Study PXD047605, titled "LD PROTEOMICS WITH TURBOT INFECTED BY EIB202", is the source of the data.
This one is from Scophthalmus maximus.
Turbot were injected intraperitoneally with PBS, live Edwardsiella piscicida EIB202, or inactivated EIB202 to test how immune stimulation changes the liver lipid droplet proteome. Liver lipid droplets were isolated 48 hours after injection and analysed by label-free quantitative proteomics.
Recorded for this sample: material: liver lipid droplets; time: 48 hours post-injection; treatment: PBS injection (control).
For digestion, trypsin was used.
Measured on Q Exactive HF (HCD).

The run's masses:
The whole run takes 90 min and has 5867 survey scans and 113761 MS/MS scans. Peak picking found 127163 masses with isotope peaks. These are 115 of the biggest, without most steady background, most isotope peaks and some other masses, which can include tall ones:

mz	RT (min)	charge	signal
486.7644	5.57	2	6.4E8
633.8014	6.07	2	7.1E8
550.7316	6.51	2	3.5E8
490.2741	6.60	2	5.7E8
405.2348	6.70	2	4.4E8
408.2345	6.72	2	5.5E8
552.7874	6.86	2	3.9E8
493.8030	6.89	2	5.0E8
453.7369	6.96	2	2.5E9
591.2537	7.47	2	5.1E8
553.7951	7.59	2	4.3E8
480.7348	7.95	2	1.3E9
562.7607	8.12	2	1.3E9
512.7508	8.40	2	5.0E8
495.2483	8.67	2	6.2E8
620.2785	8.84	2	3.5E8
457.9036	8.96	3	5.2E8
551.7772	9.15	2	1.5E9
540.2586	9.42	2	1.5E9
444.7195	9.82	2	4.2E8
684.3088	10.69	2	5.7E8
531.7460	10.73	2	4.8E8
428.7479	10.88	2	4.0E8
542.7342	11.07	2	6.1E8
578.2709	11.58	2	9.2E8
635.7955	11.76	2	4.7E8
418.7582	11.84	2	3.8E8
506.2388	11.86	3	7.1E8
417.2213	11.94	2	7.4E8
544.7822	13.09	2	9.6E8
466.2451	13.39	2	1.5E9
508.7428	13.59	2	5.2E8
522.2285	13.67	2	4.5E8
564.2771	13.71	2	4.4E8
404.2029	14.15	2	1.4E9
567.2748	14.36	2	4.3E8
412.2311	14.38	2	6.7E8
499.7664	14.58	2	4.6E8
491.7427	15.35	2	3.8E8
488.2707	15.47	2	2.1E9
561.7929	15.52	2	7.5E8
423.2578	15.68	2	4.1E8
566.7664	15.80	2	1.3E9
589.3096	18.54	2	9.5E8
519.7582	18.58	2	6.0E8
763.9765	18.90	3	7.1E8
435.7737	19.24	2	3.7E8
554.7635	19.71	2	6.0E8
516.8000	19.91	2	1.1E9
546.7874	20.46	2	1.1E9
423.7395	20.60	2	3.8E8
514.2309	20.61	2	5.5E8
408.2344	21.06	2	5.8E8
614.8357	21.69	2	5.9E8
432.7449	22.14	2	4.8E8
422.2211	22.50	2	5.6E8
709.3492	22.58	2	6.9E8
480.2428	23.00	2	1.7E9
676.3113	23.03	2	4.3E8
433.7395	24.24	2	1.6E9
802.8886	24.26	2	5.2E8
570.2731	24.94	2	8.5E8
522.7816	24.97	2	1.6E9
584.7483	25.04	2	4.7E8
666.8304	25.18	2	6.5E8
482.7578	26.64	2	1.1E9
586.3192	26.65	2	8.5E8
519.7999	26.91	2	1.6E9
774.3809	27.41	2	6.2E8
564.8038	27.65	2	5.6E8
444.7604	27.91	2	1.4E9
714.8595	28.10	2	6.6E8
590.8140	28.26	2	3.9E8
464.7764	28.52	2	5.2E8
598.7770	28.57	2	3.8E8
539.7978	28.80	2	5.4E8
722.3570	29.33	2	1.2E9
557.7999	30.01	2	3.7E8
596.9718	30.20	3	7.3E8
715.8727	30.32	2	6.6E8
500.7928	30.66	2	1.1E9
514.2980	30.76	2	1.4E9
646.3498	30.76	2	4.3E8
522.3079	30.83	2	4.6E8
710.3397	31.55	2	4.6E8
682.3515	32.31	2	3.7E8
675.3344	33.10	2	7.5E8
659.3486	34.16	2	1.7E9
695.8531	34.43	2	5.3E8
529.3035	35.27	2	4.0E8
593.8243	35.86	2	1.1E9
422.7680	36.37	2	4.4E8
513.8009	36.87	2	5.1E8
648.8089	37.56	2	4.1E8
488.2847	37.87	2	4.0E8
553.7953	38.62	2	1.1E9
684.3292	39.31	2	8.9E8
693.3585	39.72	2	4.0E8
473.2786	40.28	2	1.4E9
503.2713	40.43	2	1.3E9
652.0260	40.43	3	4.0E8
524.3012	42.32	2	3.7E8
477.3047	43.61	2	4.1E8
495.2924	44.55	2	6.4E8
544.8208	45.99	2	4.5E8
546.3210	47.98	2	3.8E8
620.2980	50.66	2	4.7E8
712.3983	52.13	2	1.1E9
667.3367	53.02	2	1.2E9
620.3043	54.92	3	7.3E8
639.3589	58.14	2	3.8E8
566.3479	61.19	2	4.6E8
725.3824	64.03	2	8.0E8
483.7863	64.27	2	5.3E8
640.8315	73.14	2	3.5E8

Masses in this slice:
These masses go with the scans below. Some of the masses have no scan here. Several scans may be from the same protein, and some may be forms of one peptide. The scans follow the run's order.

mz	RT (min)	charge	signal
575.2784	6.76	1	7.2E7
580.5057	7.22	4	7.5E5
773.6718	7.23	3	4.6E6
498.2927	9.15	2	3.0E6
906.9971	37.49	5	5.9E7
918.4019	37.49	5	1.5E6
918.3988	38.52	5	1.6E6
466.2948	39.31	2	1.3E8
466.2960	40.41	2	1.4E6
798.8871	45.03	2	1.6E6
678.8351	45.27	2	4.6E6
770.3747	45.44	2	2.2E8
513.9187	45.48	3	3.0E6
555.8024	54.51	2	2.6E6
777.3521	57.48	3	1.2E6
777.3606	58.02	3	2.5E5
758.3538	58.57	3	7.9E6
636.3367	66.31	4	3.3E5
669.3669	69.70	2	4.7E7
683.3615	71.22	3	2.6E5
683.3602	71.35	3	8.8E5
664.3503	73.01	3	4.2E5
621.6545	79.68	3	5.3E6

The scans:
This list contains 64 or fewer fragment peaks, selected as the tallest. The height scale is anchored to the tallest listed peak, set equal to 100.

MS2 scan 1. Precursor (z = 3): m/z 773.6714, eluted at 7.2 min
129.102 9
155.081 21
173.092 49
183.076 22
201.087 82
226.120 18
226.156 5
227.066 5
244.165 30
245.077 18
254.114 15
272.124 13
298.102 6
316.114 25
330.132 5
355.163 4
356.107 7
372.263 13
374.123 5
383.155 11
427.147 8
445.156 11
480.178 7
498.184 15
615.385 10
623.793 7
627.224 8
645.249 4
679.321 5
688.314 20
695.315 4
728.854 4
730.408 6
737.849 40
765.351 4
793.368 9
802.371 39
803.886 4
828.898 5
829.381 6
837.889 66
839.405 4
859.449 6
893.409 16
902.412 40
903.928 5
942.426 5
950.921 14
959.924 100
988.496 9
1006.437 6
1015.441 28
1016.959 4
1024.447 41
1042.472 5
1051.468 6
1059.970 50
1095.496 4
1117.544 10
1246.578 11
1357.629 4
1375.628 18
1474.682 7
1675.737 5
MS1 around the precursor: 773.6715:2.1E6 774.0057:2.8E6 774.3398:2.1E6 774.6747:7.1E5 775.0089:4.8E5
Best candidate: EAAEDEAEVEEEEEDKDKPK
Confidence: 99%
Lower-ranked matches: none in contention
Protein: Endoplasmin (hsp90b1, A0A2U9BVA6)
Peak labels: y(1)-H2O at 129.10; a(2) at 173.09; b(2)-H2O at 183.08; b(2) at 201.09; y(2)-H2O at 226.16; internal ED-H2O at 227.07; y(2) at 244.17; internal ED at 245.08; b(3)-H2O at 254.11; b(3) at 272.12; internal AED-H2O at 298.10; internal AED at 316.11; internal EAE at 330.13; y(3) at 372.26; b(4)-H2O at 383.16; internal AEDE at 445.16; b(5)-H2O at 498.18; y(5) at 615.39; y(10)++ at 623.79; b(6)-H2O at 627.22; y(11)++ at 688.31; y(6) at 730.41; y(12)++ at 737.85; y(13)-H2O++ at 793.37; y(13)++ at 802.37; y(14)-NH3++ at 829.38; y(14)++ at 837.89; y(7) at 859.45; y(15)-H2O++ at 893.41; y(15)++ at 902.41; y(16)-H2O++ at 950.92; y(16)++ at 959.92; y(8) at 988.50; y(17)-H2O++ at 1015.44; y(17)++ at 1024.45; y(18)++ at 1059.97; y(9) at 1117.54; y(10) at 1246.58; y(11) at 1375.63; y(12) at 1474.68

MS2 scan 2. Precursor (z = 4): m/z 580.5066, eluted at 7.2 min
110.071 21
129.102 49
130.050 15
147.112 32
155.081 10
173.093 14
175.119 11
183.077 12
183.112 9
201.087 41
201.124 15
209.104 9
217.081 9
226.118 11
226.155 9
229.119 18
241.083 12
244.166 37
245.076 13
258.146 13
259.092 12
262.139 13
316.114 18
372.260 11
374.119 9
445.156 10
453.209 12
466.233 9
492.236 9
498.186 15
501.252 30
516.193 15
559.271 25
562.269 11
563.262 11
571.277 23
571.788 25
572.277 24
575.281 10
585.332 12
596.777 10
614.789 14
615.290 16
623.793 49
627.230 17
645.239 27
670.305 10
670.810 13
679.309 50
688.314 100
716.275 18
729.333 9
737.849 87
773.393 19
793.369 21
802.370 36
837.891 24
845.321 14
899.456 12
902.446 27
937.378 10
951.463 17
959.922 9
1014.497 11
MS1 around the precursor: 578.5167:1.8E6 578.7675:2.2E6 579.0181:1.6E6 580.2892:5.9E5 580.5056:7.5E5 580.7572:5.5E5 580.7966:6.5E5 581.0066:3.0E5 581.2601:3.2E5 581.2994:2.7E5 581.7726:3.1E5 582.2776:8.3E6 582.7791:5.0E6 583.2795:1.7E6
Same neutral mass as scan 1, at another charge and at about the same time. The peaks in common include scan 1's y(2), y(3), y(10)++, y(11)++, y(12)++, y(13)++, y(14)++ and y(16)++.
Best candidate: EAAEDEAEVEEEEEDKDKPK
Confidence: 99%
Lower-ranked matches: none in contention
Protein: Endoplasmin (hsp90b1, A0A2U9BVA6)
Peak labels: y(1)-H2O at 129.10; y(1) at 147.11; a(2) at 173.09; b(2)-H2O at 183.08; b(2) at 201.09; internal EV-CO at 201.12; internal ED-CO at 217.08; y(2)-H2O at 226.16; internal EV at 229.12; internal EE-H2O at 241.08; y(2) at 244.17; internal ED at 245.08; internal EE at 259.09; internal AED at 316.11; y(3) at 372.26; internal EDE at 374.12; internal AEDE at 445.16; y(12)+++ at 492.24; b(5)-H2O at 498.19; b(5) at 516.19; y(9)++ at 559.27; y(10)-H2O++ at 614.79; y(10)-H2O++ isotope at 615.29; y(10)++ at 623.79; b(6)-H2O at 627.23; b(6) at 645.24; y(11)-H2O++ at 679.31; y(11)++ at 688.31; b(7) at 716.28; y(12)-NH3++ at 729.33; y(12)++ at 737.85; y(13)-H2O++ at 793.37; y(13)++ at 802.37; y(14)++ at 837.89; b(8) at 845.32; y(16)++ at 959.92

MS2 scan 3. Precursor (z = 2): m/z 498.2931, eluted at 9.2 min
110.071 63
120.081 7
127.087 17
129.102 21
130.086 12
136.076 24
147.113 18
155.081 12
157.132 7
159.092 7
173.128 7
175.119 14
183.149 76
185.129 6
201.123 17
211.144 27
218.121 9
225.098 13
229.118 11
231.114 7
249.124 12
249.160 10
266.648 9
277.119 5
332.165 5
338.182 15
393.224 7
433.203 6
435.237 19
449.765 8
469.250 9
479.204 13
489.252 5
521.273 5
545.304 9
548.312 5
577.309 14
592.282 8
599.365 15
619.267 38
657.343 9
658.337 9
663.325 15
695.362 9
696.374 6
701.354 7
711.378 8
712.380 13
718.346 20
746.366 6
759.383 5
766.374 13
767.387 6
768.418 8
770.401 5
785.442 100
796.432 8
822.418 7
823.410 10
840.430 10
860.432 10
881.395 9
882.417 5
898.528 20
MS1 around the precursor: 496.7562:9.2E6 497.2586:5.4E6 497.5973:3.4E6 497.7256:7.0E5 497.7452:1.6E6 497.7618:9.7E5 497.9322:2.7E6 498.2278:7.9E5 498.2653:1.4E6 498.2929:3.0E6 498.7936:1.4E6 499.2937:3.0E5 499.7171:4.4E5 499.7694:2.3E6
Best candidate: PIWQRPAK
Confidence: 95%
Lower-ranked matches: none in contention
Protein: Endoplasmin (hsp90b1, A0A2U9BVA6)
Peak labels: y(1)-H2O at 129.10; y(1)-NH3 at 130.09; y(1) at 147.11; W immonium at 159.09; a(2) at 183.15; y(2)-NH3 at 201.12; b(2) at 211.14; y(6)++ at 393.22; y(7)++ at 449.77; y(5) at 599.37; y(6)-NH3 at 768.42; y(6) at 785.44; y(7) at 898.53

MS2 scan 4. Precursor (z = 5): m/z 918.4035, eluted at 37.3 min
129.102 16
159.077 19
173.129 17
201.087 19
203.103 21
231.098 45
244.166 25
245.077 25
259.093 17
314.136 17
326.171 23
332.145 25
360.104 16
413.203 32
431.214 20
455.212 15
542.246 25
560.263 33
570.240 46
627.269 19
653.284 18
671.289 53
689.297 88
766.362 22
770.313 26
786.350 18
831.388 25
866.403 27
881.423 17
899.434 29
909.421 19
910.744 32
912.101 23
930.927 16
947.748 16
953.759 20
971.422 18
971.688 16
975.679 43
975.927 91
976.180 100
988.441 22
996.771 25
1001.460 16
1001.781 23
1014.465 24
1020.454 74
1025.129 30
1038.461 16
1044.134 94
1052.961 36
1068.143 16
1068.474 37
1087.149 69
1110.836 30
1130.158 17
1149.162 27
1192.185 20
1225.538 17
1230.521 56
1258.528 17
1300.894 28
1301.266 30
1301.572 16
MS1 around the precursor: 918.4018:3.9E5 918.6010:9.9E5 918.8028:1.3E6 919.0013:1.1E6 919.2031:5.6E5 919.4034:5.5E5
Best candidate: TETVEEPIDEDAEAAEEPEKEAAEDEAEVEEEEEDK[Carbamidomethyl]DKPK
Confidence: 10%
Lower-ranked matches: TETVEEPIDEDAEAAEEPEKEAAEDEAEVEEEEEDKDK[Carbamidomethyl]PK, probability 10%; TETVEEPIDEDAEAAEEPEKEAAEDEAEVE[Carbamidomethyl]EEEEDKDKPK, probability 10%; TETVEEPIDEDAEAAEEPEKEAAEDEAEVEE[Carbamidomethyl]EEEDKDKPK, probability 10%
Protein: Endoplasmin (hsp90b1, A0A2U9BVA6), if the peptide is right
Peak labels (top candidate): y(1)-H2O at 129.10; internal AE at 201.09; a(2) at 203.10; b(2) at 231.10; y(2) at 244.17; internal DE at 245.08; internal EE at 259.09; b(3)-H2O at 314.14; internal PID at 326.17; b(3) at 332.15; internal DED at 360.10; b(4)-H2O at 413.20; b(4) at 431.21; internal VEEP at 455.21; b(5)-H2O at 542.25; b(5) at 560.26; internal PIDED at 570.24; b(6)-H2O at 671.29; b(6) at 689.30; y(12)++ at 766.36; b(7) at 786.35; y(14)++ at 866.40; b(8)-H2O at 881.42; b(8) at 899.43; y(23)+++ at 910.74; y(15)++ at 930.93; y(24)+++ at 953.76; y(16)++ at 988.44; y(25)+++ at 996.77; b(9) at 1014.47; y(26)+++ at 1020.45; y(27)+++ at 1044.13; y(17)++ at 1052.96; y(28)+++ at 1087.15; y(29)+++ at 1110.84; y(30)+++ at 1149.16; y(31)+++ at 1192.19; y(32)+++ at 1230.52; b(11) at 1258.53

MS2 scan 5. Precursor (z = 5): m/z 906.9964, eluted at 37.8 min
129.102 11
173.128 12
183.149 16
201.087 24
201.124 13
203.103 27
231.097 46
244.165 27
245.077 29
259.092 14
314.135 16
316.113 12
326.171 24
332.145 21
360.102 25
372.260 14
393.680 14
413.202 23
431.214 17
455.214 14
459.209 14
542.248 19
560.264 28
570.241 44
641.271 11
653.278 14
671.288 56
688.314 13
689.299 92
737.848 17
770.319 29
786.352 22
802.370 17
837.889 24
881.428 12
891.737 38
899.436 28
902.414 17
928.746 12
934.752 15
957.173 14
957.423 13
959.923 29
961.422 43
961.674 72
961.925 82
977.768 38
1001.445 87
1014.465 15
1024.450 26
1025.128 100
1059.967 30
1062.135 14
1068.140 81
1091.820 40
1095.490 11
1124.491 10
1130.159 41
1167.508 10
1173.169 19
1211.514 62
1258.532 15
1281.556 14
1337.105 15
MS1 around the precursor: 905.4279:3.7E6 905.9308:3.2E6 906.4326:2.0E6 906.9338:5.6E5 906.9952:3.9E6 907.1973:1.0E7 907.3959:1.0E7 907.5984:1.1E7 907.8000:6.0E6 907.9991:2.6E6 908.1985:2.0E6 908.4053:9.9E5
Relative to scan 2, the neutral mass is about 2211.95 Da heavier. The peaks in common include that scan's y(2), y(3), y(11)++, y(12)++, y(13)++, y(14)++ and y(16)++.
Best candidate: TETVEEPIDEDAEAAEEPEKEAAEDEAEVEEEEEDKDKPK
Confidence: 99%
Lower-ranked matches: none in contention
Protein: Endoplasmin (hsp90b1, A0A2U9BVA6)
Peak labels: y(1)-H2O at 129.10; internal TV-CO at 173.13; internal AE at 201.09; internal TV at 201.12; a(2) at 203.10; b(2) at 231.10; y(2) at 244.17; internal DE at 245.08; internal EE at 259.09; b(3)-H2O at 314.14; internal EDA at 316.11; internal PID at 326.17; b(3) at 332.15; internal DED at 360.10; y(3) at 372.26; b(4)-H2O at 413.20; b(4) at 431.21; internal VEEP at 455.21; y(11)+++ at 459.21; b(5)-H2O at 542.25; internal PIDED at 570.24; b(6)-H2O at 671.29; y(11)++ at 688.31; b(6) at 689.30; y(12)++ at 737.85; b(7) at 786.35; y(13)++ at 802.37; y(14)++ at 837.89; b(8)-H2O at 881.43; y(23)+++ at 891.74; b(8) at 899.44; y(15)++ at 902.41; y(24)+++ at 934.75; y(16)++ at 959.92; y(25)+++ at 977.77; y(26)+++ at 1001.45; b(9) at 1014.47; y(17)++ at 1024.45; y(27)+++ at 1025.13; y(18)++ at 1059.97; y(28)+++ at 1068.14; y(29)+++ at 1091.82; y(19)++ at 1095.49; y(30)+++ at 1130.16; y(31)+++ at 1173.17; y(32)+++ at 1211.51; b(11) at 1258.53; y(34)+++ at 1281.56; y(23)++ at 1337.11

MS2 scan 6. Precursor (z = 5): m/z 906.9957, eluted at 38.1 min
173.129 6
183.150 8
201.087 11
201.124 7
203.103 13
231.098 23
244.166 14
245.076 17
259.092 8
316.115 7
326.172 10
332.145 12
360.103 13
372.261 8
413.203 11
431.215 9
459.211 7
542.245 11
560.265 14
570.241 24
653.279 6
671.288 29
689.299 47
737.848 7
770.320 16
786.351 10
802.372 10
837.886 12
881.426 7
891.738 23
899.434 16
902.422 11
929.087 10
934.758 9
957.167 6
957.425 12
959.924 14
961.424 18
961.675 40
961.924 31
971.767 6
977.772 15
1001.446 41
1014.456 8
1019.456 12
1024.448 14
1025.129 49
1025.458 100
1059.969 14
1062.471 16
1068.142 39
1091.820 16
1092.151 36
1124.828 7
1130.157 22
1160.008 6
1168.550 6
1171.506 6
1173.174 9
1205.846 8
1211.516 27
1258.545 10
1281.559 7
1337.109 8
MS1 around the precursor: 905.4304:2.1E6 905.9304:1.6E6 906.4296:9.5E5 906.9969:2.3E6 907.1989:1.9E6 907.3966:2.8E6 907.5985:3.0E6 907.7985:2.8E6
The same precursor as scan 5 and at about the same time. Shared peaks include scan 5's y(26)+++, y(27)+++, y(28)+++, y(29)+++, y(30)+++, y(31)+++, y(32)+++ and y(34)+++.
Best candidate: TETVEEPIDEDAEAAEEPEKEAAEDEAEVEEEEEDKDKPK
Confidence: 99%
Lower-ranked matches: none in contention
Protein: Endoplasmin (hsp90b1, A0A2U9BVA6)
Peak labels: internal TV-CO at 173.13; internal AE at 201.09; internal TV at 201.12; a(2) at 203.10; b(2) at 231.10; y(2) at 244.17; internal DE at 245.08; internal EE at 259.09; internal EDA at 316.12; internal PID at 326.17; b(3) at 332.15; internal DED at 360.10; y(3) at 372.26; b(4)-H2O at 413.20; b(4) at 431.22; y(11)+++ at 459.21; b(5)-H2O at 542.25; b(5) at 560.27; internal PIDED at 570.24; b(6)-H2O at 671.29; b(6) at 689.30; y(12)++ at 737.85; b(7) at 786.35; y(13)++ at 802.37; y(14)++ at 837.89; b(8)-H2O at 881.43; y(23)+++ at 891.74; b(8) at 899.43; y(15)++ at 902.42; y(24)+++ at 934.76; y(16)++ at 959.92; y(25)+++ at 977.77; y(26)+++ at 1001.45; b(9) at 1014.46; y(17)++ at 1024.45; y(27)+++ at 1025.13; y(27)+++ isotope at 1025.46; y(18)++ at 1059.97; y(28)+++ at 1068.14; y(29)+++ at 1091.82; y(29)+++ isotope at 1092.15; y(30)+++ at 1130.16; y(20)++ at 1160.01; b(21)++ at 1171.51; y(31)+++ at 1173.17; y(32)+++ at 1211.52; b(11) at 1258.55; y(34)+++ at 1281.56; y(23)++ at 1337.11

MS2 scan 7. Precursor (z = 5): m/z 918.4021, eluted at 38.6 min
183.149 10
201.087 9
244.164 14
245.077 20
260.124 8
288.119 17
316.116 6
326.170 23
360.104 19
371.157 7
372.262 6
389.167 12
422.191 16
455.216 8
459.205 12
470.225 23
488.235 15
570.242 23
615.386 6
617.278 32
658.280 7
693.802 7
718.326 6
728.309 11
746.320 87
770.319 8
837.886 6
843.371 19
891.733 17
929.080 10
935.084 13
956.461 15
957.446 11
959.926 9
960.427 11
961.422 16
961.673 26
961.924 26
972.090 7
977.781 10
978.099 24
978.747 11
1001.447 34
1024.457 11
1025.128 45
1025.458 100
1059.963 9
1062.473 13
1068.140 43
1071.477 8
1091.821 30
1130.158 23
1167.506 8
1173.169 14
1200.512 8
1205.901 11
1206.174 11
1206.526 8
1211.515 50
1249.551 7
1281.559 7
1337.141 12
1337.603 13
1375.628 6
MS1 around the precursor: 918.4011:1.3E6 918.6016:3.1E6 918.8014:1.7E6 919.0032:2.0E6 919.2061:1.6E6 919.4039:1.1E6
Against scan 5, this peptide measures about 57.03 Da heavier. The peaks in common include that scan's y(26)+++, y(27)+++, y(28)+++, y(29)+++, y(30)+++, y(31)+++, y(32)+++ and y(34)+++. Moved by the same mass: that scan's b(2) to 288.12, b(3) to 389.17, b(4) to 488.24, b(6) to 746.32, b(7) to 843.37.
Best candidate: [Carbamidomethyl]-TETVEEPIDEDAEAAEEPEKEAAEDEAEVEEEEEDKDKPK
Confidence: 75%
Lower-ranked matches: none in contention
Protein: Endoplasmin (hsp90b1, A0A2U9BVA6), if the peptide is right
Peak labels: internal AE at 201.09; y(2) at 244.16; internal DE at 245.08; a(2) at 260.12; b(2) at 288.12; internal EDA at 316.12; internal PID at 326.17; internal DED at 360.10; b(3)-H2O at 371.16; y(3) at 372.26; b(3) at 389.17; internal VEEP at 455.22; y(11)+++ at 459.21; b(4)-H2O at 470.23; b(4) at 488.24; internal PIDED at 570.24; y(5) at 615.39; b(5) at 617.28; a(6) at 718.33; b(6)-H2O at 728.31; b(6) at 746.32; y(14)++ at 837.89; b(7) at 843.37; y(23)+++ at 891.73; b(8) at 956.46; y(16)++ at 959.93; y(16)++ isotope at 960.43; y(25)+++ at 977.78; y(26)+++ at 1001.45; y(17)++ at 1024.46; y(27)+++ at 1025.13; y(27)+++ isotope at 1025.46; y(18)++ at 1059.96; y(28)+++ at 1068.14; b(9) at 1071.48; y(29)+++ at 1091.82; y(30)+++ at 1130.16; y(31)+++ at 1173.17; b(10) at 1200.51; y(32)+++ at 1211.52; y(34)+++ at 1281.56; y(11) at 1375.63

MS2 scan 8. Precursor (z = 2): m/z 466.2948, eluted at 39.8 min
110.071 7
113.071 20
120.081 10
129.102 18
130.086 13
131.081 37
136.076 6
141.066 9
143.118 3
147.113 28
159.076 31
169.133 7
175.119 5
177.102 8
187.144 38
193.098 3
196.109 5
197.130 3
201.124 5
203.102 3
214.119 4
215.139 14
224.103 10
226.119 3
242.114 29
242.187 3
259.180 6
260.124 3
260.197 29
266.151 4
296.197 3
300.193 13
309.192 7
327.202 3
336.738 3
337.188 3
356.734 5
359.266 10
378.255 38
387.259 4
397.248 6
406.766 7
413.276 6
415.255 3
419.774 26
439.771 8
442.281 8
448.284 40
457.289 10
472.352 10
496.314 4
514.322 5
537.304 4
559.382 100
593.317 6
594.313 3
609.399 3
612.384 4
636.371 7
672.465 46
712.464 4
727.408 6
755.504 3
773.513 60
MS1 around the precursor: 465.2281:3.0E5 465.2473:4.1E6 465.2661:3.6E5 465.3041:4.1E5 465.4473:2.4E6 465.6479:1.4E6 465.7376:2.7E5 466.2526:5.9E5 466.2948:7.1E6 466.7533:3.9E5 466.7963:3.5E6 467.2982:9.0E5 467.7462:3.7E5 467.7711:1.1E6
Best candidate: GTTISLVLK
Confidence: 99%
Lower-ranked matches: none in contention
Protein: Endoplasmin (hsp90b1, A0A2U9BVA6)
Peak labels: y(1)-H2O at 129.10; y(1)-NH3 at 130.09; a(2) at 131.08; b(2)-H2O at 141.07; y(1) at 147.11; b(2) at 159.08; internal TI-CO at 187.14; internal TI-H2O at 197.13; internal IS at 201.12; internal TT at 203.10; internal TI at 215.14; b(3)-H2O at 242.11; y(2)-H2O at 242.19; b(3) at 260.12; y(2) at 260.20; internal SLV at 300.19; y(6)++ at 336.74; y(3) at 359.27; y(7)-H2O++ at 378.26; y(7)++ at 387.26; internal ISLV at 413.28; internal TISL at 415.26; precursor-H2O++ at 457.29; y(4) at 472.35; y(5) at 559.38; y(6) at 672.47; y(7)-H2O at 755.50; y(7) at 773.51

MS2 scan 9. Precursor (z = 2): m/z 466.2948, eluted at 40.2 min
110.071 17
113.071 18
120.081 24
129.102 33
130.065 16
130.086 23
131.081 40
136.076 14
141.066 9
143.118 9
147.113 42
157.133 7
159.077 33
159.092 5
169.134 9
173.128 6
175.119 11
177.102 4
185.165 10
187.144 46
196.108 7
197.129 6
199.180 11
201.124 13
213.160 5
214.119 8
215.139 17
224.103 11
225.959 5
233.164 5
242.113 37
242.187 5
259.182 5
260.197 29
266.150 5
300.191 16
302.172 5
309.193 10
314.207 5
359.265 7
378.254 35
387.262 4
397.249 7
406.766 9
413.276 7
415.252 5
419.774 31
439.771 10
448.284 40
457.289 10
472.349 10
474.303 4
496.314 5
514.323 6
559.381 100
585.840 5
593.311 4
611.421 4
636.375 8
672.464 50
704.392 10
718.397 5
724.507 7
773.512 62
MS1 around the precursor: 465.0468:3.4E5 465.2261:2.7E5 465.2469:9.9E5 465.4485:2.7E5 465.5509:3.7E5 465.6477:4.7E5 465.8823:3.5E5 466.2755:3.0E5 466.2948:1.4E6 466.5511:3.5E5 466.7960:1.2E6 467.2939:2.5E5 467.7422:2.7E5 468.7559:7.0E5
Same precursor as scan 8 and at about the same time. Recurring here: scan 8's y(1), y(2), y(3), y(4), y(5), y(6), y(7) and y(7)++.
Best candidate: GTTISLVLK
Confidence: 99%
Lower-ranked matches: none in contention
Protein: Endoplasmin (hsp90b1, A0A2U9BVA6)
Peak labels: y(1)-H2O at 129.10; y(1)-NH3 at 130.09; a(2) at 131.08; b(2)-H2O at 141.07; y(1) at 147.11; b(2) at 159.08; internal IS-CO at 173.13; internal LV-CO at 185.17; internal TI-CO at 187.14; internal TI-H2O at 197.13; internal IS at 201.12; internal LV at 213.16; internal TI at 215.14; b(3)-H2O at 242.11; y(2)-H2O at 242.19; y(2) at 260.20; internal SLV at 300.19; internal TIS at 302.17; internal ISL at 314.21; y(3) at 359.27; y(7)-H2O++ at 378.25; y(7)++ at 387.26; internal ISLV at 413.28; internal TISL at 415.25; precursor-H2O++ at 457.29; y(4) at 472.35; y(5) at 559.38; y(6) at 672.46; y(7) at 773.51

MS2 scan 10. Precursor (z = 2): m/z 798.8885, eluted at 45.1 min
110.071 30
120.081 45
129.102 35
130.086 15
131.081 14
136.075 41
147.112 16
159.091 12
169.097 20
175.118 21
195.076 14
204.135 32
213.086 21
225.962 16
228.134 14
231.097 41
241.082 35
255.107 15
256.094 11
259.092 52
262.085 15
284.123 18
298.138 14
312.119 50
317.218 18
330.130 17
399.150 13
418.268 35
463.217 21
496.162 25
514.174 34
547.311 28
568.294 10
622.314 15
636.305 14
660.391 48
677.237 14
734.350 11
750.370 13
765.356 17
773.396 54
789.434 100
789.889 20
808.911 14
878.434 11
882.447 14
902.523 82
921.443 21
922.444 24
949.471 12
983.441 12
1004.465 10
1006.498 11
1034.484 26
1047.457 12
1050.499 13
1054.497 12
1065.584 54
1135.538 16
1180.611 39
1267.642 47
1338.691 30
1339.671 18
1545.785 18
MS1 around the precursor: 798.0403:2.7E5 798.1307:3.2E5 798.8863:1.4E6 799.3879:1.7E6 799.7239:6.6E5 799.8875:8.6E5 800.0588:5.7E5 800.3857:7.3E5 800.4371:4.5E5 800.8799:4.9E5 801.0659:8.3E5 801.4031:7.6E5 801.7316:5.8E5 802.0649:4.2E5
Best candidate: no confident match

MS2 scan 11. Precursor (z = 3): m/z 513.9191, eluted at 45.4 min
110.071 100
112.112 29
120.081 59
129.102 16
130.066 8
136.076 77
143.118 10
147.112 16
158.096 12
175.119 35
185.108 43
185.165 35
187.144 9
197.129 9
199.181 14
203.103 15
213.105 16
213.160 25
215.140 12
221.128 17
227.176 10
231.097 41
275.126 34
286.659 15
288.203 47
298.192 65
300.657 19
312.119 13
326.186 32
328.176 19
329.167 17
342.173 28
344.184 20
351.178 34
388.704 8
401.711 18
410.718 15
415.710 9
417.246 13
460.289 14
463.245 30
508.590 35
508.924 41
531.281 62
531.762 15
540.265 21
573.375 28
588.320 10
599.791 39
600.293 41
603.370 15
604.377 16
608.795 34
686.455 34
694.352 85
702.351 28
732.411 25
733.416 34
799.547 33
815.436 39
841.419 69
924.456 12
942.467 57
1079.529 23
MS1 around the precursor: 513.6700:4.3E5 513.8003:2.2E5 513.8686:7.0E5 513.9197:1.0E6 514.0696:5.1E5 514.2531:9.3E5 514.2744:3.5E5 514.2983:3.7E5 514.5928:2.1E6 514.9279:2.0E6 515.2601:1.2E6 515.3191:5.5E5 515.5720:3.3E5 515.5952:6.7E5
Best candidate: EEASDYLELETIK
Confidence: 90%
Lower-ranked matches: none in contention
Protein: Endoplasmin (hsp90b1, A0A2U9BVA6)
Peak labels: y(1)-H2O at 129.10; Y immonium at 136.08; y(1) at 147.11; a(2) at 231.10; b(3)-H2O at 312.12; y(5) at 603.37; y(6) at 732.41

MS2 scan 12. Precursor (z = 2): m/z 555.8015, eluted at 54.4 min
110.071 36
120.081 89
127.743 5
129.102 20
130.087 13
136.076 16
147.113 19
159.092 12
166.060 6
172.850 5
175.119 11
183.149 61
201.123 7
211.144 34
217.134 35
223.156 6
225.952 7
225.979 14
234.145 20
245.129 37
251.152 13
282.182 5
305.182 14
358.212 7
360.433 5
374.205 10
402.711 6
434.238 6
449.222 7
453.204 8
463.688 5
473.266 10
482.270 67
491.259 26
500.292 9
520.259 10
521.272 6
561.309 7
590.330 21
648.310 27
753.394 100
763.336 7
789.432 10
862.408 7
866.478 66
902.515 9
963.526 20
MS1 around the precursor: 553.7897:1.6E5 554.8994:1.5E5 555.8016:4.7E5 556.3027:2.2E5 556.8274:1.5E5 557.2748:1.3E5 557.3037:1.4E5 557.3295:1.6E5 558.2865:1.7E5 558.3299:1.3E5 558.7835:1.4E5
Best candidate: FPIYVWASK
Confidence: 99%
Lower-ranked matches: none in contention
Protein: Endoplasmin (hsp90b1, A0A2U9BVA6)
Peak labels: F immonium at 120.08; y(1)-H2O at 129.10; y(1)-NH3 at 130.09; Y immonium at 136.08; y(1) at 147.11; W immonium at 159.09; internal PI-CO at 183.15; internal PI at 211.14; a(2) at 217.13; y(2) at 234.15; b(2) at 245.13; y(3) at 305.18; b(3) at 358.21; internal PIY at 374.21; internal YVW at 449.22; y(8)-H2O++ at 473.27; y(8)++ at 482.27; y(4) at 491.26; internal YVWA at 520.26; b(4) at 521.27; y(5) at 590.33; y(6) at 753.39; y(7) at 866.48; y(8) at 963.53

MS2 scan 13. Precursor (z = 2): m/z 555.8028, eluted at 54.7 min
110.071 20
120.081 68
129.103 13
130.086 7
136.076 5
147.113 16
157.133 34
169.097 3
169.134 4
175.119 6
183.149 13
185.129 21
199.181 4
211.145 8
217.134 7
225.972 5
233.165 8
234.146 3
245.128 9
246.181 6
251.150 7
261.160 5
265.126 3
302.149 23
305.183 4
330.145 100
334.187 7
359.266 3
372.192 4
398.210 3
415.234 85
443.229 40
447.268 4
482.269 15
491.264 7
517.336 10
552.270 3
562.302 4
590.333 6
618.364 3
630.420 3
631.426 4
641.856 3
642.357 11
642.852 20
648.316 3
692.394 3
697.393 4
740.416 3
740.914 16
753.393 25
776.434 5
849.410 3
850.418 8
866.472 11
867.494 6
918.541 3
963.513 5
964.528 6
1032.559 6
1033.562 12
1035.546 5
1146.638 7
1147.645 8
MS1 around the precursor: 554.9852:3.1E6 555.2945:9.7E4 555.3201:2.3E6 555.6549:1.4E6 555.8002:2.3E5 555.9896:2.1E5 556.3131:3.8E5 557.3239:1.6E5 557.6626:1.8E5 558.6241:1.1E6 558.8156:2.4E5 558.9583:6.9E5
The same precursor as scan 12 and at about the same time. Recurring here: that scan's y(2), y(3), y(4), y(5), y(6), y(7), y(8) and y(8)++.
Best candidate: FPIYVWASK
Confidence: 99%
Lower-ranked matches: none in contention
Protein: Endoplasmin (hsp90b1, A0A2U9BVA6)
Peak labels: F immonium at 120.08; y(1)-H2O at 129.10; y(1)-NH3 at 130.09; Y immonium at 136.08; y(1) at 147.11; a(2) at 217.13; y(2) at 234.15; b(2) at 245.13; y(3) at 305.18; y(8)++ at 482.27; y(4) at 491.26; internal IYVW at 562.30; y(5) at 590.33; y(6) at 753.39; y(7) at 866.47; y(8) at 963.51

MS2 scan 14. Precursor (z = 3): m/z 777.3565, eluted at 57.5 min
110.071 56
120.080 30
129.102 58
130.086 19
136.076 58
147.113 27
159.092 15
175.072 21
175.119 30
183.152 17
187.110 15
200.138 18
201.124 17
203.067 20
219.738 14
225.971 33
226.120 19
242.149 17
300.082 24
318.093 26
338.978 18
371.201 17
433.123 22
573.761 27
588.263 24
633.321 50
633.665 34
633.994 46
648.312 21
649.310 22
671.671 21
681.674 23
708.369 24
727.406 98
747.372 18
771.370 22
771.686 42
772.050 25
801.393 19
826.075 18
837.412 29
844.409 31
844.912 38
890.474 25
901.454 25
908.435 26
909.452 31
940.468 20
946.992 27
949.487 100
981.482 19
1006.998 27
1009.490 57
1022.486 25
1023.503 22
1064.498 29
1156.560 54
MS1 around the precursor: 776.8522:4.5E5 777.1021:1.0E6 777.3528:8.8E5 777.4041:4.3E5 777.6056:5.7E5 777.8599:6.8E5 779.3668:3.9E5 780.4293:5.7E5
Best candidate: DSDDPLSH[Carbamidomethyl]IHFTAEGEVTFR
Confidence: 20%
Lower-ranked matches: DSDDPLSHIH[Carbamidomethyl]FTAEGEVTFR, probability 20%
Protein: Endoplasmin (hsp90b1, A0A2U9BVA6), if the peptide is right
Peak labels (top candidate): H immonium at 110.07; F immonium at 120.08; a(2) at 175.07; y(1) at 175.12; internal LS at 201.12; b(2) at 203.07; b(3)-H2O at 300.08; b(3) at 318.09; b(4) at 433.12; y(6) at 708.37; precursor-H2O+++ at 771.37; precursor-NH3+++ at 771.69; y(7) at 837.41; y(14)++ at 844.41; y(14)++ isotope at 844.91; y(8) at 908.44; y(16)-H2O++ at 940.47; y(16)++ at 949.49; y(17)++ at 1007.00; y(9) at 1009.49; y(18)++ at 1064.50; y(10) at 1156.56

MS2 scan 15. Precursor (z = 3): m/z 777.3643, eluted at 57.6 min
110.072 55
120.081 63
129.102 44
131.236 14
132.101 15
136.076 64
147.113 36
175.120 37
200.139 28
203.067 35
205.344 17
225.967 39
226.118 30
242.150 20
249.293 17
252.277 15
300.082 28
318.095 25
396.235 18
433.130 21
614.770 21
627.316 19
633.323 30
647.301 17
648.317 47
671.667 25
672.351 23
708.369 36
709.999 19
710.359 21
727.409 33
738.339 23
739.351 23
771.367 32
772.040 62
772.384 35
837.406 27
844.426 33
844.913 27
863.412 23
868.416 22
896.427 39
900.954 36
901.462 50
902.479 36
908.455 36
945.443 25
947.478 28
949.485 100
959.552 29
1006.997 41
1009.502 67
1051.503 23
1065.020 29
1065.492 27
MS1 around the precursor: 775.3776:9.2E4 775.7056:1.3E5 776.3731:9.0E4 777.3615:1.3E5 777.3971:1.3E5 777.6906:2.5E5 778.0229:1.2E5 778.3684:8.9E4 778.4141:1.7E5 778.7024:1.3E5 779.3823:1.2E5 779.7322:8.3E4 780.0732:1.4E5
Best candidate: DSDDPLSH[Carbamidomethyl]IHFTAEGEVTFR
Confidence: 35%
Lower-ranked matches: DSDDPLSHIH[Carbamidomethyl]FTAEGEVTFR, probability 35%
Protein: Endoplasmin (hsp90b1, A0A2U9BVA6), if the peptide is right
Peak labels (top candidate): H immonium at 110.07; F immonium at 120.08; y(1) at 175.12; b(2) at 203.07; b(3)-H2O at 300.08; b(3) at 318.10; y(17)+++ at 671.67; y(6) at 708.37; b(13)-H2O++ at 738.34; precursor-H2O+++ at 771.37; y(7) at 837.41; y(14)++ at 844.43; y(15)++ at 900.95; y(15)++ isotope at 901.46; y(8) at 908.46; y(16)++ at 949.49; y(17)++ at 1007.00; y(9) at 1009.50

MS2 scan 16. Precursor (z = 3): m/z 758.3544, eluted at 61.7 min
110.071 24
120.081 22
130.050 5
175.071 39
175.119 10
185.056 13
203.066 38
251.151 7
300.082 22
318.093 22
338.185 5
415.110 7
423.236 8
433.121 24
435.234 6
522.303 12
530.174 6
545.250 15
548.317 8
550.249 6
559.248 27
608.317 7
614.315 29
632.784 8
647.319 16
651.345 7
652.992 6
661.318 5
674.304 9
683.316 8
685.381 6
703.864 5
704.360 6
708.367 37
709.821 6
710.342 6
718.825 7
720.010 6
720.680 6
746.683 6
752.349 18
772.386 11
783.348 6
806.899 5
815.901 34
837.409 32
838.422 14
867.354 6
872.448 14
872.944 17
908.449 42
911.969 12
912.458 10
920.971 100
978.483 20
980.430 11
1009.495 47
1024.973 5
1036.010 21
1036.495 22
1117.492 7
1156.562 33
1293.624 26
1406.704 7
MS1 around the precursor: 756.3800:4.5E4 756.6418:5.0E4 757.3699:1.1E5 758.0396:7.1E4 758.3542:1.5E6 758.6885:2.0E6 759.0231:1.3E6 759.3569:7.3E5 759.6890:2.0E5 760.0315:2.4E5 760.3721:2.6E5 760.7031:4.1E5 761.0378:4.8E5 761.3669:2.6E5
Best candidate: DSDDPLSHIHFTAEGEVTFR
Confidence: 99%
Lower-ranked matches: none in contention
Protein: Endoplasmin (hsp90b1, A0A2U9BVA6)
Peak labels: H immonium at 110.07; F immonium at 120.08; a(2) at 175.07; y(1) at 175.12; b(2)-H2O at 185.06; b(2) at 203.07; internal HI at 251.15; b(3)-H2O at 300.08; b(3) at 318.09; internal LSH at 338.19; b(4)-H2O at 415.11; y(3) at 423.24; b(4) at 433.12; internal PLSH at 435.23; y(4) at 522.30; b(5) at 530.17; internal PLSHI at 548.32; b(10)-H2O++ at 550.25; b(10)++ at 559.25; b(11)++ at 632.78; y(11)++ at 647.32; y(5) at 651.35; b(12)-H2O++ at 674.30; internal PLSHIH at 685.38; y(12)++ at 703.86; y(12)++ isotope at 704.36; y(6) at 708.37; b(13)-H2O++ at 709.82; b(13)++ at 718.83; y(19)+++ at 720.01; precursor-H2O+++ at 752.35; y(13)++ at 772.39; b(14)++ at 783.35; y(14)-H2O++ at 806.90; y(14)++ at 815.90; y(7) at 837.41; b(8) at 867.35; y(15)++ at 872.45; y(15)++ isotope at 872.94; y(8) at 908.45; y(16)-H2O++ at 911.97; y(16)-NH3++ at 912.46; y(16)++ at 920.97; y(17)++ at 978.48; b(9) at 980.43; y(9) at 1009.50; b(10) at 1117.49; y(10) at 1156.56; y(11) at 1293.62; y(12) at 1406.70

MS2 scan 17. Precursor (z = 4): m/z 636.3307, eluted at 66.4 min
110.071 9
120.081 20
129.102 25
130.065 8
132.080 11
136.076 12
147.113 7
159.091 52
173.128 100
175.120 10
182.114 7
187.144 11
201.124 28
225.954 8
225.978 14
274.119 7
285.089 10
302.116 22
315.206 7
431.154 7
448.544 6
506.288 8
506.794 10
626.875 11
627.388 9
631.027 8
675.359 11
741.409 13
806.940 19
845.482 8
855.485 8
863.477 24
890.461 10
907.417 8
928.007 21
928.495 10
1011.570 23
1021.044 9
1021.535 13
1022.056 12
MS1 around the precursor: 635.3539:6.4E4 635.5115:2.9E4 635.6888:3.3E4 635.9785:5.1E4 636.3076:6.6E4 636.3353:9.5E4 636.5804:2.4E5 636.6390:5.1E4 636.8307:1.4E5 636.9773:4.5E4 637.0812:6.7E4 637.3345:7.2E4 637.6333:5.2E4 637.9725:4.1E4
Best candidate: TVWDWELMNDIKPIW[Oxidation]QRPAK
Confidence: 60%
Lower-ranked matches: TVWDWELM[Oxidation]NDIKPIWQRPAK, probability 25%; TVWDWELMNDIKP[Oxidation]IWQRPAK, probability 15%
Protein: Endoplasmin (hsp90b1, A0A2U9BVA6)
Peak labels (top candidate): y(1)-H2O at 129.10; y(1) at 147.11; W immonium at 159.09; a(2) at 173.13; b(2) at 201.12; internal WD-CO at 274.12; internal WD at 302.12; y(3) at 315.21; internal DWE at 431.15; y(8)++ at 506.29; y(10)++ at 626.88; y(12)++ at 741.41; y(13)++ at 806.94; y(14)++ at 863.48; y(15)++ at 928.01; y(8) at 1011.57; y(16)++ at 1021.04

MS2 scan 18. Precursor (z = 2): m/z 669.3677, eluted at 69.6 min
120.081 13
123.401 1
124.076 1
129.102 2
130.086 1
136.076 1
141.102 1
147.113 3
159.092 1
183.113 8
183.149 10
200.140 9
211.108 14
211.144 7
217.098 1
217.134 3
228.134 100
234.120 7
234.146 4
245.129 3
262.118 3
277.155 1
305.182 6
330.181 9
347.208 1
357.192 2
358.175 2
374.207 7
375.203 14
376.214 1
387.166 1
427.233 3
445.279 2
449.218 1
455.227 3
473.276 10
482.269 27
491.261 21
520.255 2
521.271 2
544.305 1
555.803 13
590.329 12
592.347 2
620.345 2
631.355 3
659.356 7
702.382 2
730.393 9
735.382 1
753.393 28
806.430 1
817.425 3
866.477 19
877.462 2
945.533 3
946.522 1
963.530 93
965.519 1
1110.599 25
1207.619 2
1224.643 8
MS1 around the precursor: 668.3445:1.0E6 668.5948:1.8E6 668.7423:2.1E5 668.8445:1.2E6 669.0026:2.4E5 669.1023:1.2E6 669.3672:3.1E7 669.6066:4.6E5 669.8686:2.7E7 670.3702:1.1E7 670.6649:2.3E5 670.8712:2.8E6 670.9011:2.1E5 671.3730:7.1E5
Compared with scan 13, this peptide measures about 227.13 Da heavier. Recurring here: scan 13's y(2), y(3), y(4), y(5), y(6), y(7), y(8) and y(8)++.
Best candidate: INFPIYVWASK
Confidence: 99%
Lower-ranked matches: none in contention
Protein: Endoplasmin (hsp90b1, A0A2U9BVA6)
Peak labels: F immonium at 120.08; y(1)-H2O at 129.10; y(1)-NH3 at 130.09; Y immonium at 136.08; y(1) at 147.11; W immonium at 159.09; internal PI-CO at 183.15; a(2) at 200.14; b(2)-NH3 at 211.11; internal PI at 211.14; internal FP-CO at 217.13; b(2) at 228.13; y(2) at 234.15; internal FP at 245.13; internal NF at 262.12; internal IY at 277.16; y(3) at 305.18; a(3) at 347.21; b(3)-H2O at 357.19; b(3)-NH3 at 358.18; internal PIY at 374.21; b(3) at 375.20; internal YVW at 449.22; b(4)-NH3 at 455.23; internal PIYV at 473.28; y(8)++ at 482.27; y(4) at 491.26; internal YVWA at 520.26; y(9)++ at 555.80; y(5) at 590.33; internal PIYVW at 659.36; b(6)-H2O at 730.39; y(6)-H2O at 735.38; y(6) at 753.39; y(7) at 866.48; y(8) at 963.53; y(9) at 1110.60; y(10)-NH3 at 1207.62; y(10) at 1224.64

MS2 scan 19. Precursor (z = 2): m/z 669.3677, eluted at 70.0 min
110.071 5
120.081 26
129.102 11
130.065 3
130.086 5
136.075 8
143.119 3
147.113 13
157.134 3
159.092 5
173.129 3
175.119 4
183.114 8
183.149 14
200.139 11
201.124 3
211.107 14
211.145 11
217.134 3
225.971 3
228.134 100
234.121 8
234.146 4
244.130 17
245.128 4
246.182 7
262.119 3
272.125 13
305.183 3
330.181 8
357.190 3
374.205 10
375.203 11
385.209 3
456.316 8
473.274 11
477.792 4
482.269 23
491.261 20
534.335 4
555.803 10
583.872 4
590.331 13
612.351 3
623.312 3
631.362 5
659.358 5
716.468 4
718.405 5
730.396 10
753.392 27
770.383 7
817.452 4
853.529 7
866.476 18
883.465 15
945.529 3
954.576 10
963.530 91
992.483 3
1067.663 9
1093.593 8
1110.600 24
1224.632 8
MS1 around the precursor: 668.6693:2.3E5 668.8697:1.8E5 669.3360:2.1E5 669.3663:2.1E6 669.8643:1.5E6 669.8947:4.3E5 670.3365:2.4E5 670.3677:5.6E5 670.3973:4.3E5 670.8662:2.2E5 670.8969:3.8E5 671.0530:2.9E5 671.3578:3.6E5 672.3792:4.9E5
The same precursor as scan 18 and at about the same time. Recurring here: that scan's y(5), y(6), y(7), y(8), y(8)++, y(9), y(9)++ and y(10).
Best candidate: INFPIYVWASK
Confidence: 99%
Lower-ranked matches: none in contention
Protein: Endoplasmin (hsp90b1, A0A2U9BVA6)
Peak labels: F immonium at 120.08; y(1)-H2O at 129.10; y(1)-NH3 at 130.09; Y immonium at 136.08; y(1) at 147.11; W immonium at 159.09; internal PI-CO at 183.15; a(2) at 200.14; b(2)-NH3 at 211.11; internal PI at 211.15; internal FP-CO at 217.13; b(2) at 228.13; y(2) at 234.15; internal FP at 245.13; internal NF at 262.12; y(3) at 305.18; b(3)-H2O at 357.19; internal PIY at 374.21; b(3) at 375.20; internal PIYV at 473.27; y(8)++ at 482.27; y(4) at 491.26; y(9)++ at 555.80; y(5) at 590.33; internal PIYVW at 659.36; b(6)-H2O at 730.40; y(6) at 753.39; y(7) at 866.48; y(8) at 963.53; y(9) at 1110.60; y(10) at 1224.63

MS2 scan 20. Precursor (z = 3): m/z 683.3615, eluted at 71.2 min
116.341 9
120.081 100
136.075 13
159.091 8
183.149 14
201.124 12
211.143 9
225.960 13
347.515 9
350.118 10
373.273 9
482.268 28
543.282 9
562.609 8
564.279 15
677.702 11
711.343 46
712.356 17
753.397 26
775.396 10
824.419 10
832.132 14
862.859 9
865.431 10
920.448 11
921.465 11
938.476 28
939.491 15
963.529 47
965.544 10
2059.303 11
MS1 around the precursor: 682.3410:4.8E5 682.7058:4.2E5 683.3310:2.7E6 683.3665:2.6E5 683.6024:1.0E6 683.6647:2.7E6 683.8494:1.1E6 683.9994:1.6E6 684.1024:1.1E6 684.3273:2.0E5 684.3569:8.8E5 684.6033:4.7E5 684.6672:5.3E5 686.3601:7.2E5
Best candidate: [Carbamidomethyl]-KYSQFINFPIYVWASK
Confidence: 30%
Lower-ranked matches: K[Carbamidomethyl]YSQFINFPIYVWASK, probability 5%
Protein: Endoplasmin (hsp90b1, A0A2U9BVA6), if the peptide is right
Peak labels (top candidate): F immonium at 120.08; Y immonium at 136.08; W immonium at 159.09; internal PI-CO at 183.15; internal PI at 211.14; y(8)++ at 482.27; b(8)++ at 543.28; b(4) at 564.28; b(5) at 711.34; y(6) at 753.40; b(6) at 824.42; b(7)-H2O at 920.45; b(7)-NH3 at 921.47; b(7) at 938.48; y(8) at 963.53

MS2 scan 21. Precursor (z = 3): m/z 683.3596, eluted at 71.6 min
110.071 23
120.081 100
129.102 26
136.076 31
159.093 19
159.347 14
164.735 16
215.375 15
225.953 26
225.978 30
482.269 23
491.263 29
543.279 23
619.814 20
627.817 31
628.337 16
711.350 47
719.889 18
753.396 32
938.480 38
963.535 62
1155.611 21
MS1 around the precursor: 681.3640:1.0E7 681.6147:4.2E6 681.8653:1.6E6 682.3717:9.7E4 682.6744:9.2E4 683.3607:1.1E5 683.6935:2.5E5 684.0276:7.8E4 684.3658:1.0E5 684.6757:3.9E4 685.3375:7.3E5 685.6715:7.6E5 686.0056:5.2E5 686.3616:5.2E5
Best candidate: unidentified

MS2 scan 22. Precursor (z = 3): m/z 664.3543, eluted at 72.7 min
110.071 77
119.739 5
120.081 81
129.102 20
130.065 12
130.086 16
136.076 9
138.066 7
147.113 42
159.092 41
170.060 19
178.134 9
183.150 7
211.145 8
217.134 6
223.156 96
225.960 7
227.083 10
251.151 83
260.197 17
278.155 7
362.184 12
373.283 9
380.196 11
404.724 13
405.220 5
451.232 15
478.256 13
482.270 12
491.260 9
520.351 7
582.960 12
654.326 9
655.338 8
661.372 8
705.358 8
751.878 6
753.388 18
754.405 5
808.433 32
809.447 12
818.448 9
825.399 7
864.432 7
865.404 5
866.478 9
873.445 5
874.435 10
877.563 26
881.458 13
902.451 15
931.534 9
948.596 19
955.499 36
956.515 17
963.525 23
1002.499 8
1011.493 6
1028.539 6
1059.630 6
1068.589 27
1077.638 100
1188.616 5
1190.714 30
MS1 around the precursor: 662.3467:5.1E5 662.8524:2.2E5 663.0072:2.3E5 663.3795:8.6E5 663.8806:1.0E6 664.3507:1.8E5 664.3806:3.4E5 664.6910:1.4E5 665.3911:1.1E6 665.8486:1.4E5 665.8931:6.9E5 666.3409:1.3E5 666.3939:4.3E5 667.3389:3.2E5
Against scan 18, the neutral mass is about 653.32 Da heavier. Shared peaks include that scan's y(1), y(4), y(6), y(7), y(8) and y(8)++. Moved by the same mass: that scan's b(2) to 881.46 (b(7) here), b(3) to 1028.54 (b(8) here).
Best candidate: KYSQFINFPIYVWASK
Confidence: 90%
Lower-ranked matches: none in contention
Protein: Endoplasmin (hsp90b1, A0A2U9BVA6)
Peak labels: F immonium at 120.08; y(1)-H2O at 129.10; y(1)-NH3 at 130.09; Y immonium at 136.08; y(1) at 147.11; W immonium at 159.09; y(8)++ at 482.27; y(4) at 491.26; b(5) at 654.33; y(6) at 753.39; b(7)-NH3 at 864.43; y(7) at 866.48; b(7) at 881.46; y(8) at 963.53; b(8)-NH3 at 1011.49; b(8) at 1028.54

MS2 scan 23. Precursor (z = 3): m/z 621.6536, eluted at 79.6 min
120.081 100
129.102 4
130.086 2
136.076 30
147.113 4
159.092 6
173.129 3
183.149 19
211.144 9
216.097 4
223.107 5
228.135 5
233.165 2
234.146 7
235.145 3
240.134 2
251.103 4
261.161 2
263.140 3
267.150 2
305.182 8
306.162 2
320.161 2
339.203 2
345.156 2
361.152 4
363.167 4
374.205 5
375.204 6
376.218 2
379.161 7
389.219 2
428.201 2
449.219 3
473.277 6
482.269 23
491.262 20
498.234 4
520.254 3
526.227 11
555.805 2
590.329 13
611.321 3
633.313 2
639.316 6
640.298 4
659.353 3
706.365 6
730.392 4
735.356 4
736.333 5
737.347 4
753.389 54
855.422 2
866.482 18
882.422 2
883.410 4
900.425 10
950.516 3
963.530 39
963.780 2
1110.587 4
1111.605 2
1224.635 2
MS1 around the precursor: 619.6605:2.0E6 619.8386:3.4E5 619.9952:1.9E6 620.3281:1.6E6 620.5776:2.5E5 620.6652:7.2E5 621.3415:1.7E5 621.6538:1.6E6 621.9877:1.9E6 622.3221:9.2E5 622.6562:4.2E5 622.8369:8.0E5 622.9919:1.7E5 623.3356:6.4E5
Compared with scan 22, the neutral mass is about 128.10 Da lighter. Shared peaks include scan 22's y(1), y(4), y(6), y(7), y(8) and y(8)++. Moved by the same mass: that scan's b(5) to 526.23 (b(4) here), b(8) to 900.43 (b(7) here).
Best candidate: YSQFINFPIYVWASK
Confidence: 99%
Lower-ranked matches: none in contention
Protein: Endoplasmin (hsp90b1, A0A2U9BVA6)
Peak labels: F immonium at 120.08; y(1)-H2O at 129.10; y(1)-NH3 at 130.09; Y immonium at 136.08; y(1) at 147.11; W immonium at 159.09; internal PI-CO at 183.15; internal PI at 211.14; internal SQ at 216.10; a(2) at 223.11; internal IN at 228.14; internal FI-CO at 233.17; y(2) at 234.15; internal YV-CO at 235.15; b(2) at 251.10; internal FI at 261.16; internal YV at 263.14; y(3) at 305.18; internal WAS at 345.16; b(3)-H2O at 361.15; internal SQF at 363.17; internal PIY at 374.21; internal FIN at 375.20; b(3) at 379.16; internal QFI at 389.22; internal YVW at 449.22; internal PIYV at 473.28; y(8)++ at 482.27; y(4) at 491.26; a(4) at 498.23; internal YVWA at 520.25; b(4) at 526.23; y(9)++ at 555.81; y(5) at 590.33; a(5) at 611.32; b(5) at 639.32; internal PIYVW at 659.35; internal PIYVWA at 730.39; b(6)-H2O at 735.36; b(6)-NH3 at 736.33; y(6) at 753.39; y(7) at 866.48; b(7)-H2O at 882.42; b(7)-NH3 at 883.41; b(7) at 900.43; y(8) at 963.53; y(9) at 1110.59; y(10) at 1224.64

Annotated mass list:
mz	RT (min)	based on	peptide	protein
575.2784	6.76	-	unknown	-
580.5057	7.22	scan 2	EAAEDEAEVEEEEEDKDKPK	hsp90b1
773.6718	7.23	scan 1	EAAEDEAEVEEEEEDKDKPK	hsp90b1
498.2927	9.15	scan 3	PIWQRPAK	hsp90b1
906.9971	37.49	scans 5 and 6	TETVEEPIDEDAEAAEEPEKEAAEDEAEVEEEEEDKDKPK	hsp90b1
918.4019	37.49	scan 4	TETVEEPIDEDAEAAEEPEKEAAEDEAEVEEEEEDK[Carbamidomethyl]DKPK (only a guess)	hsp90b1, if the peptide is right
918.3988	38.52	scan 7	[Carbamidomethyl]-TETVEEPIDEDAEAAEEPEKEAAEDEAEVEEEEEDKDKPK (uncertain)	hsp90b1, if the peptide is right
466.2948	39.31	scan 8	GTTISLVLK	hsp90b1
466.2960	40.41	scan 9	GTTISLVLK	hsp90b1
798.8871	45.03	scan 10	unknown	-
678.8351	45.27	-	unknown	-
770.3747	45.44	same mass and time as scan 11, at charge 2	EEASDYLELETIK	hsp90b1
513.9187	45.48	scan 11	EEASDYLELETIK	hsp90b1
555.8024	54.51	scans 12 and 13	FPIYVWASK	hsp90b1
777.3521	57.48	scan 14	DSDDPLSH[Carbamidomethyl]IHFTAEGEVTFR (only a guess)	hsp90b1, if the peptide is right
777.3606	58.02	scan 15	DSDDPLSH[Carbamidomethyl]IHFTAEGEVTFR (only a guess)	hsp90b1, if the peptide is right
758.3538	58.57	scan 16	DSDDPLSHIHFTAEGEVTFR	hsp90b1
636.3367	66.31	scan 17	TVWDWELMNDIKPIW[Oxidation]QRPAK (site uncertain)	hsp90b1
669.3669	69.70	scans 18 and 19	INFPIYVWASK	hsp90b1
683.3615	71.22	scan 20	[Carbamidomethyl]-KYSQFINFPIYVWASK (only a guess)	hsp90b1, if the peptide is right
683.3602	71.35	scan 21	unknown	-
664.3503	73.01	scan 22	KYSQFINFPIYVWASK	hsp90b1
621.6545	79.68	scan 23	YSQFINFPIYVWASK	hsp90b1

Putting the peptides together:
- Scans 1, 2, 3, 5, 6, 8, 9, 11, 12, 13, 16, 17, 18, 19, 22 and 23: 11 peptides of Endoplasmin (hsp90b1, A0A2U9BVA6). These scans cover residues 323-344, 349-404, 411-430 and 447-466 of its 884 residues. Scans 4, 7, 14, 15 and 20 may belong here too.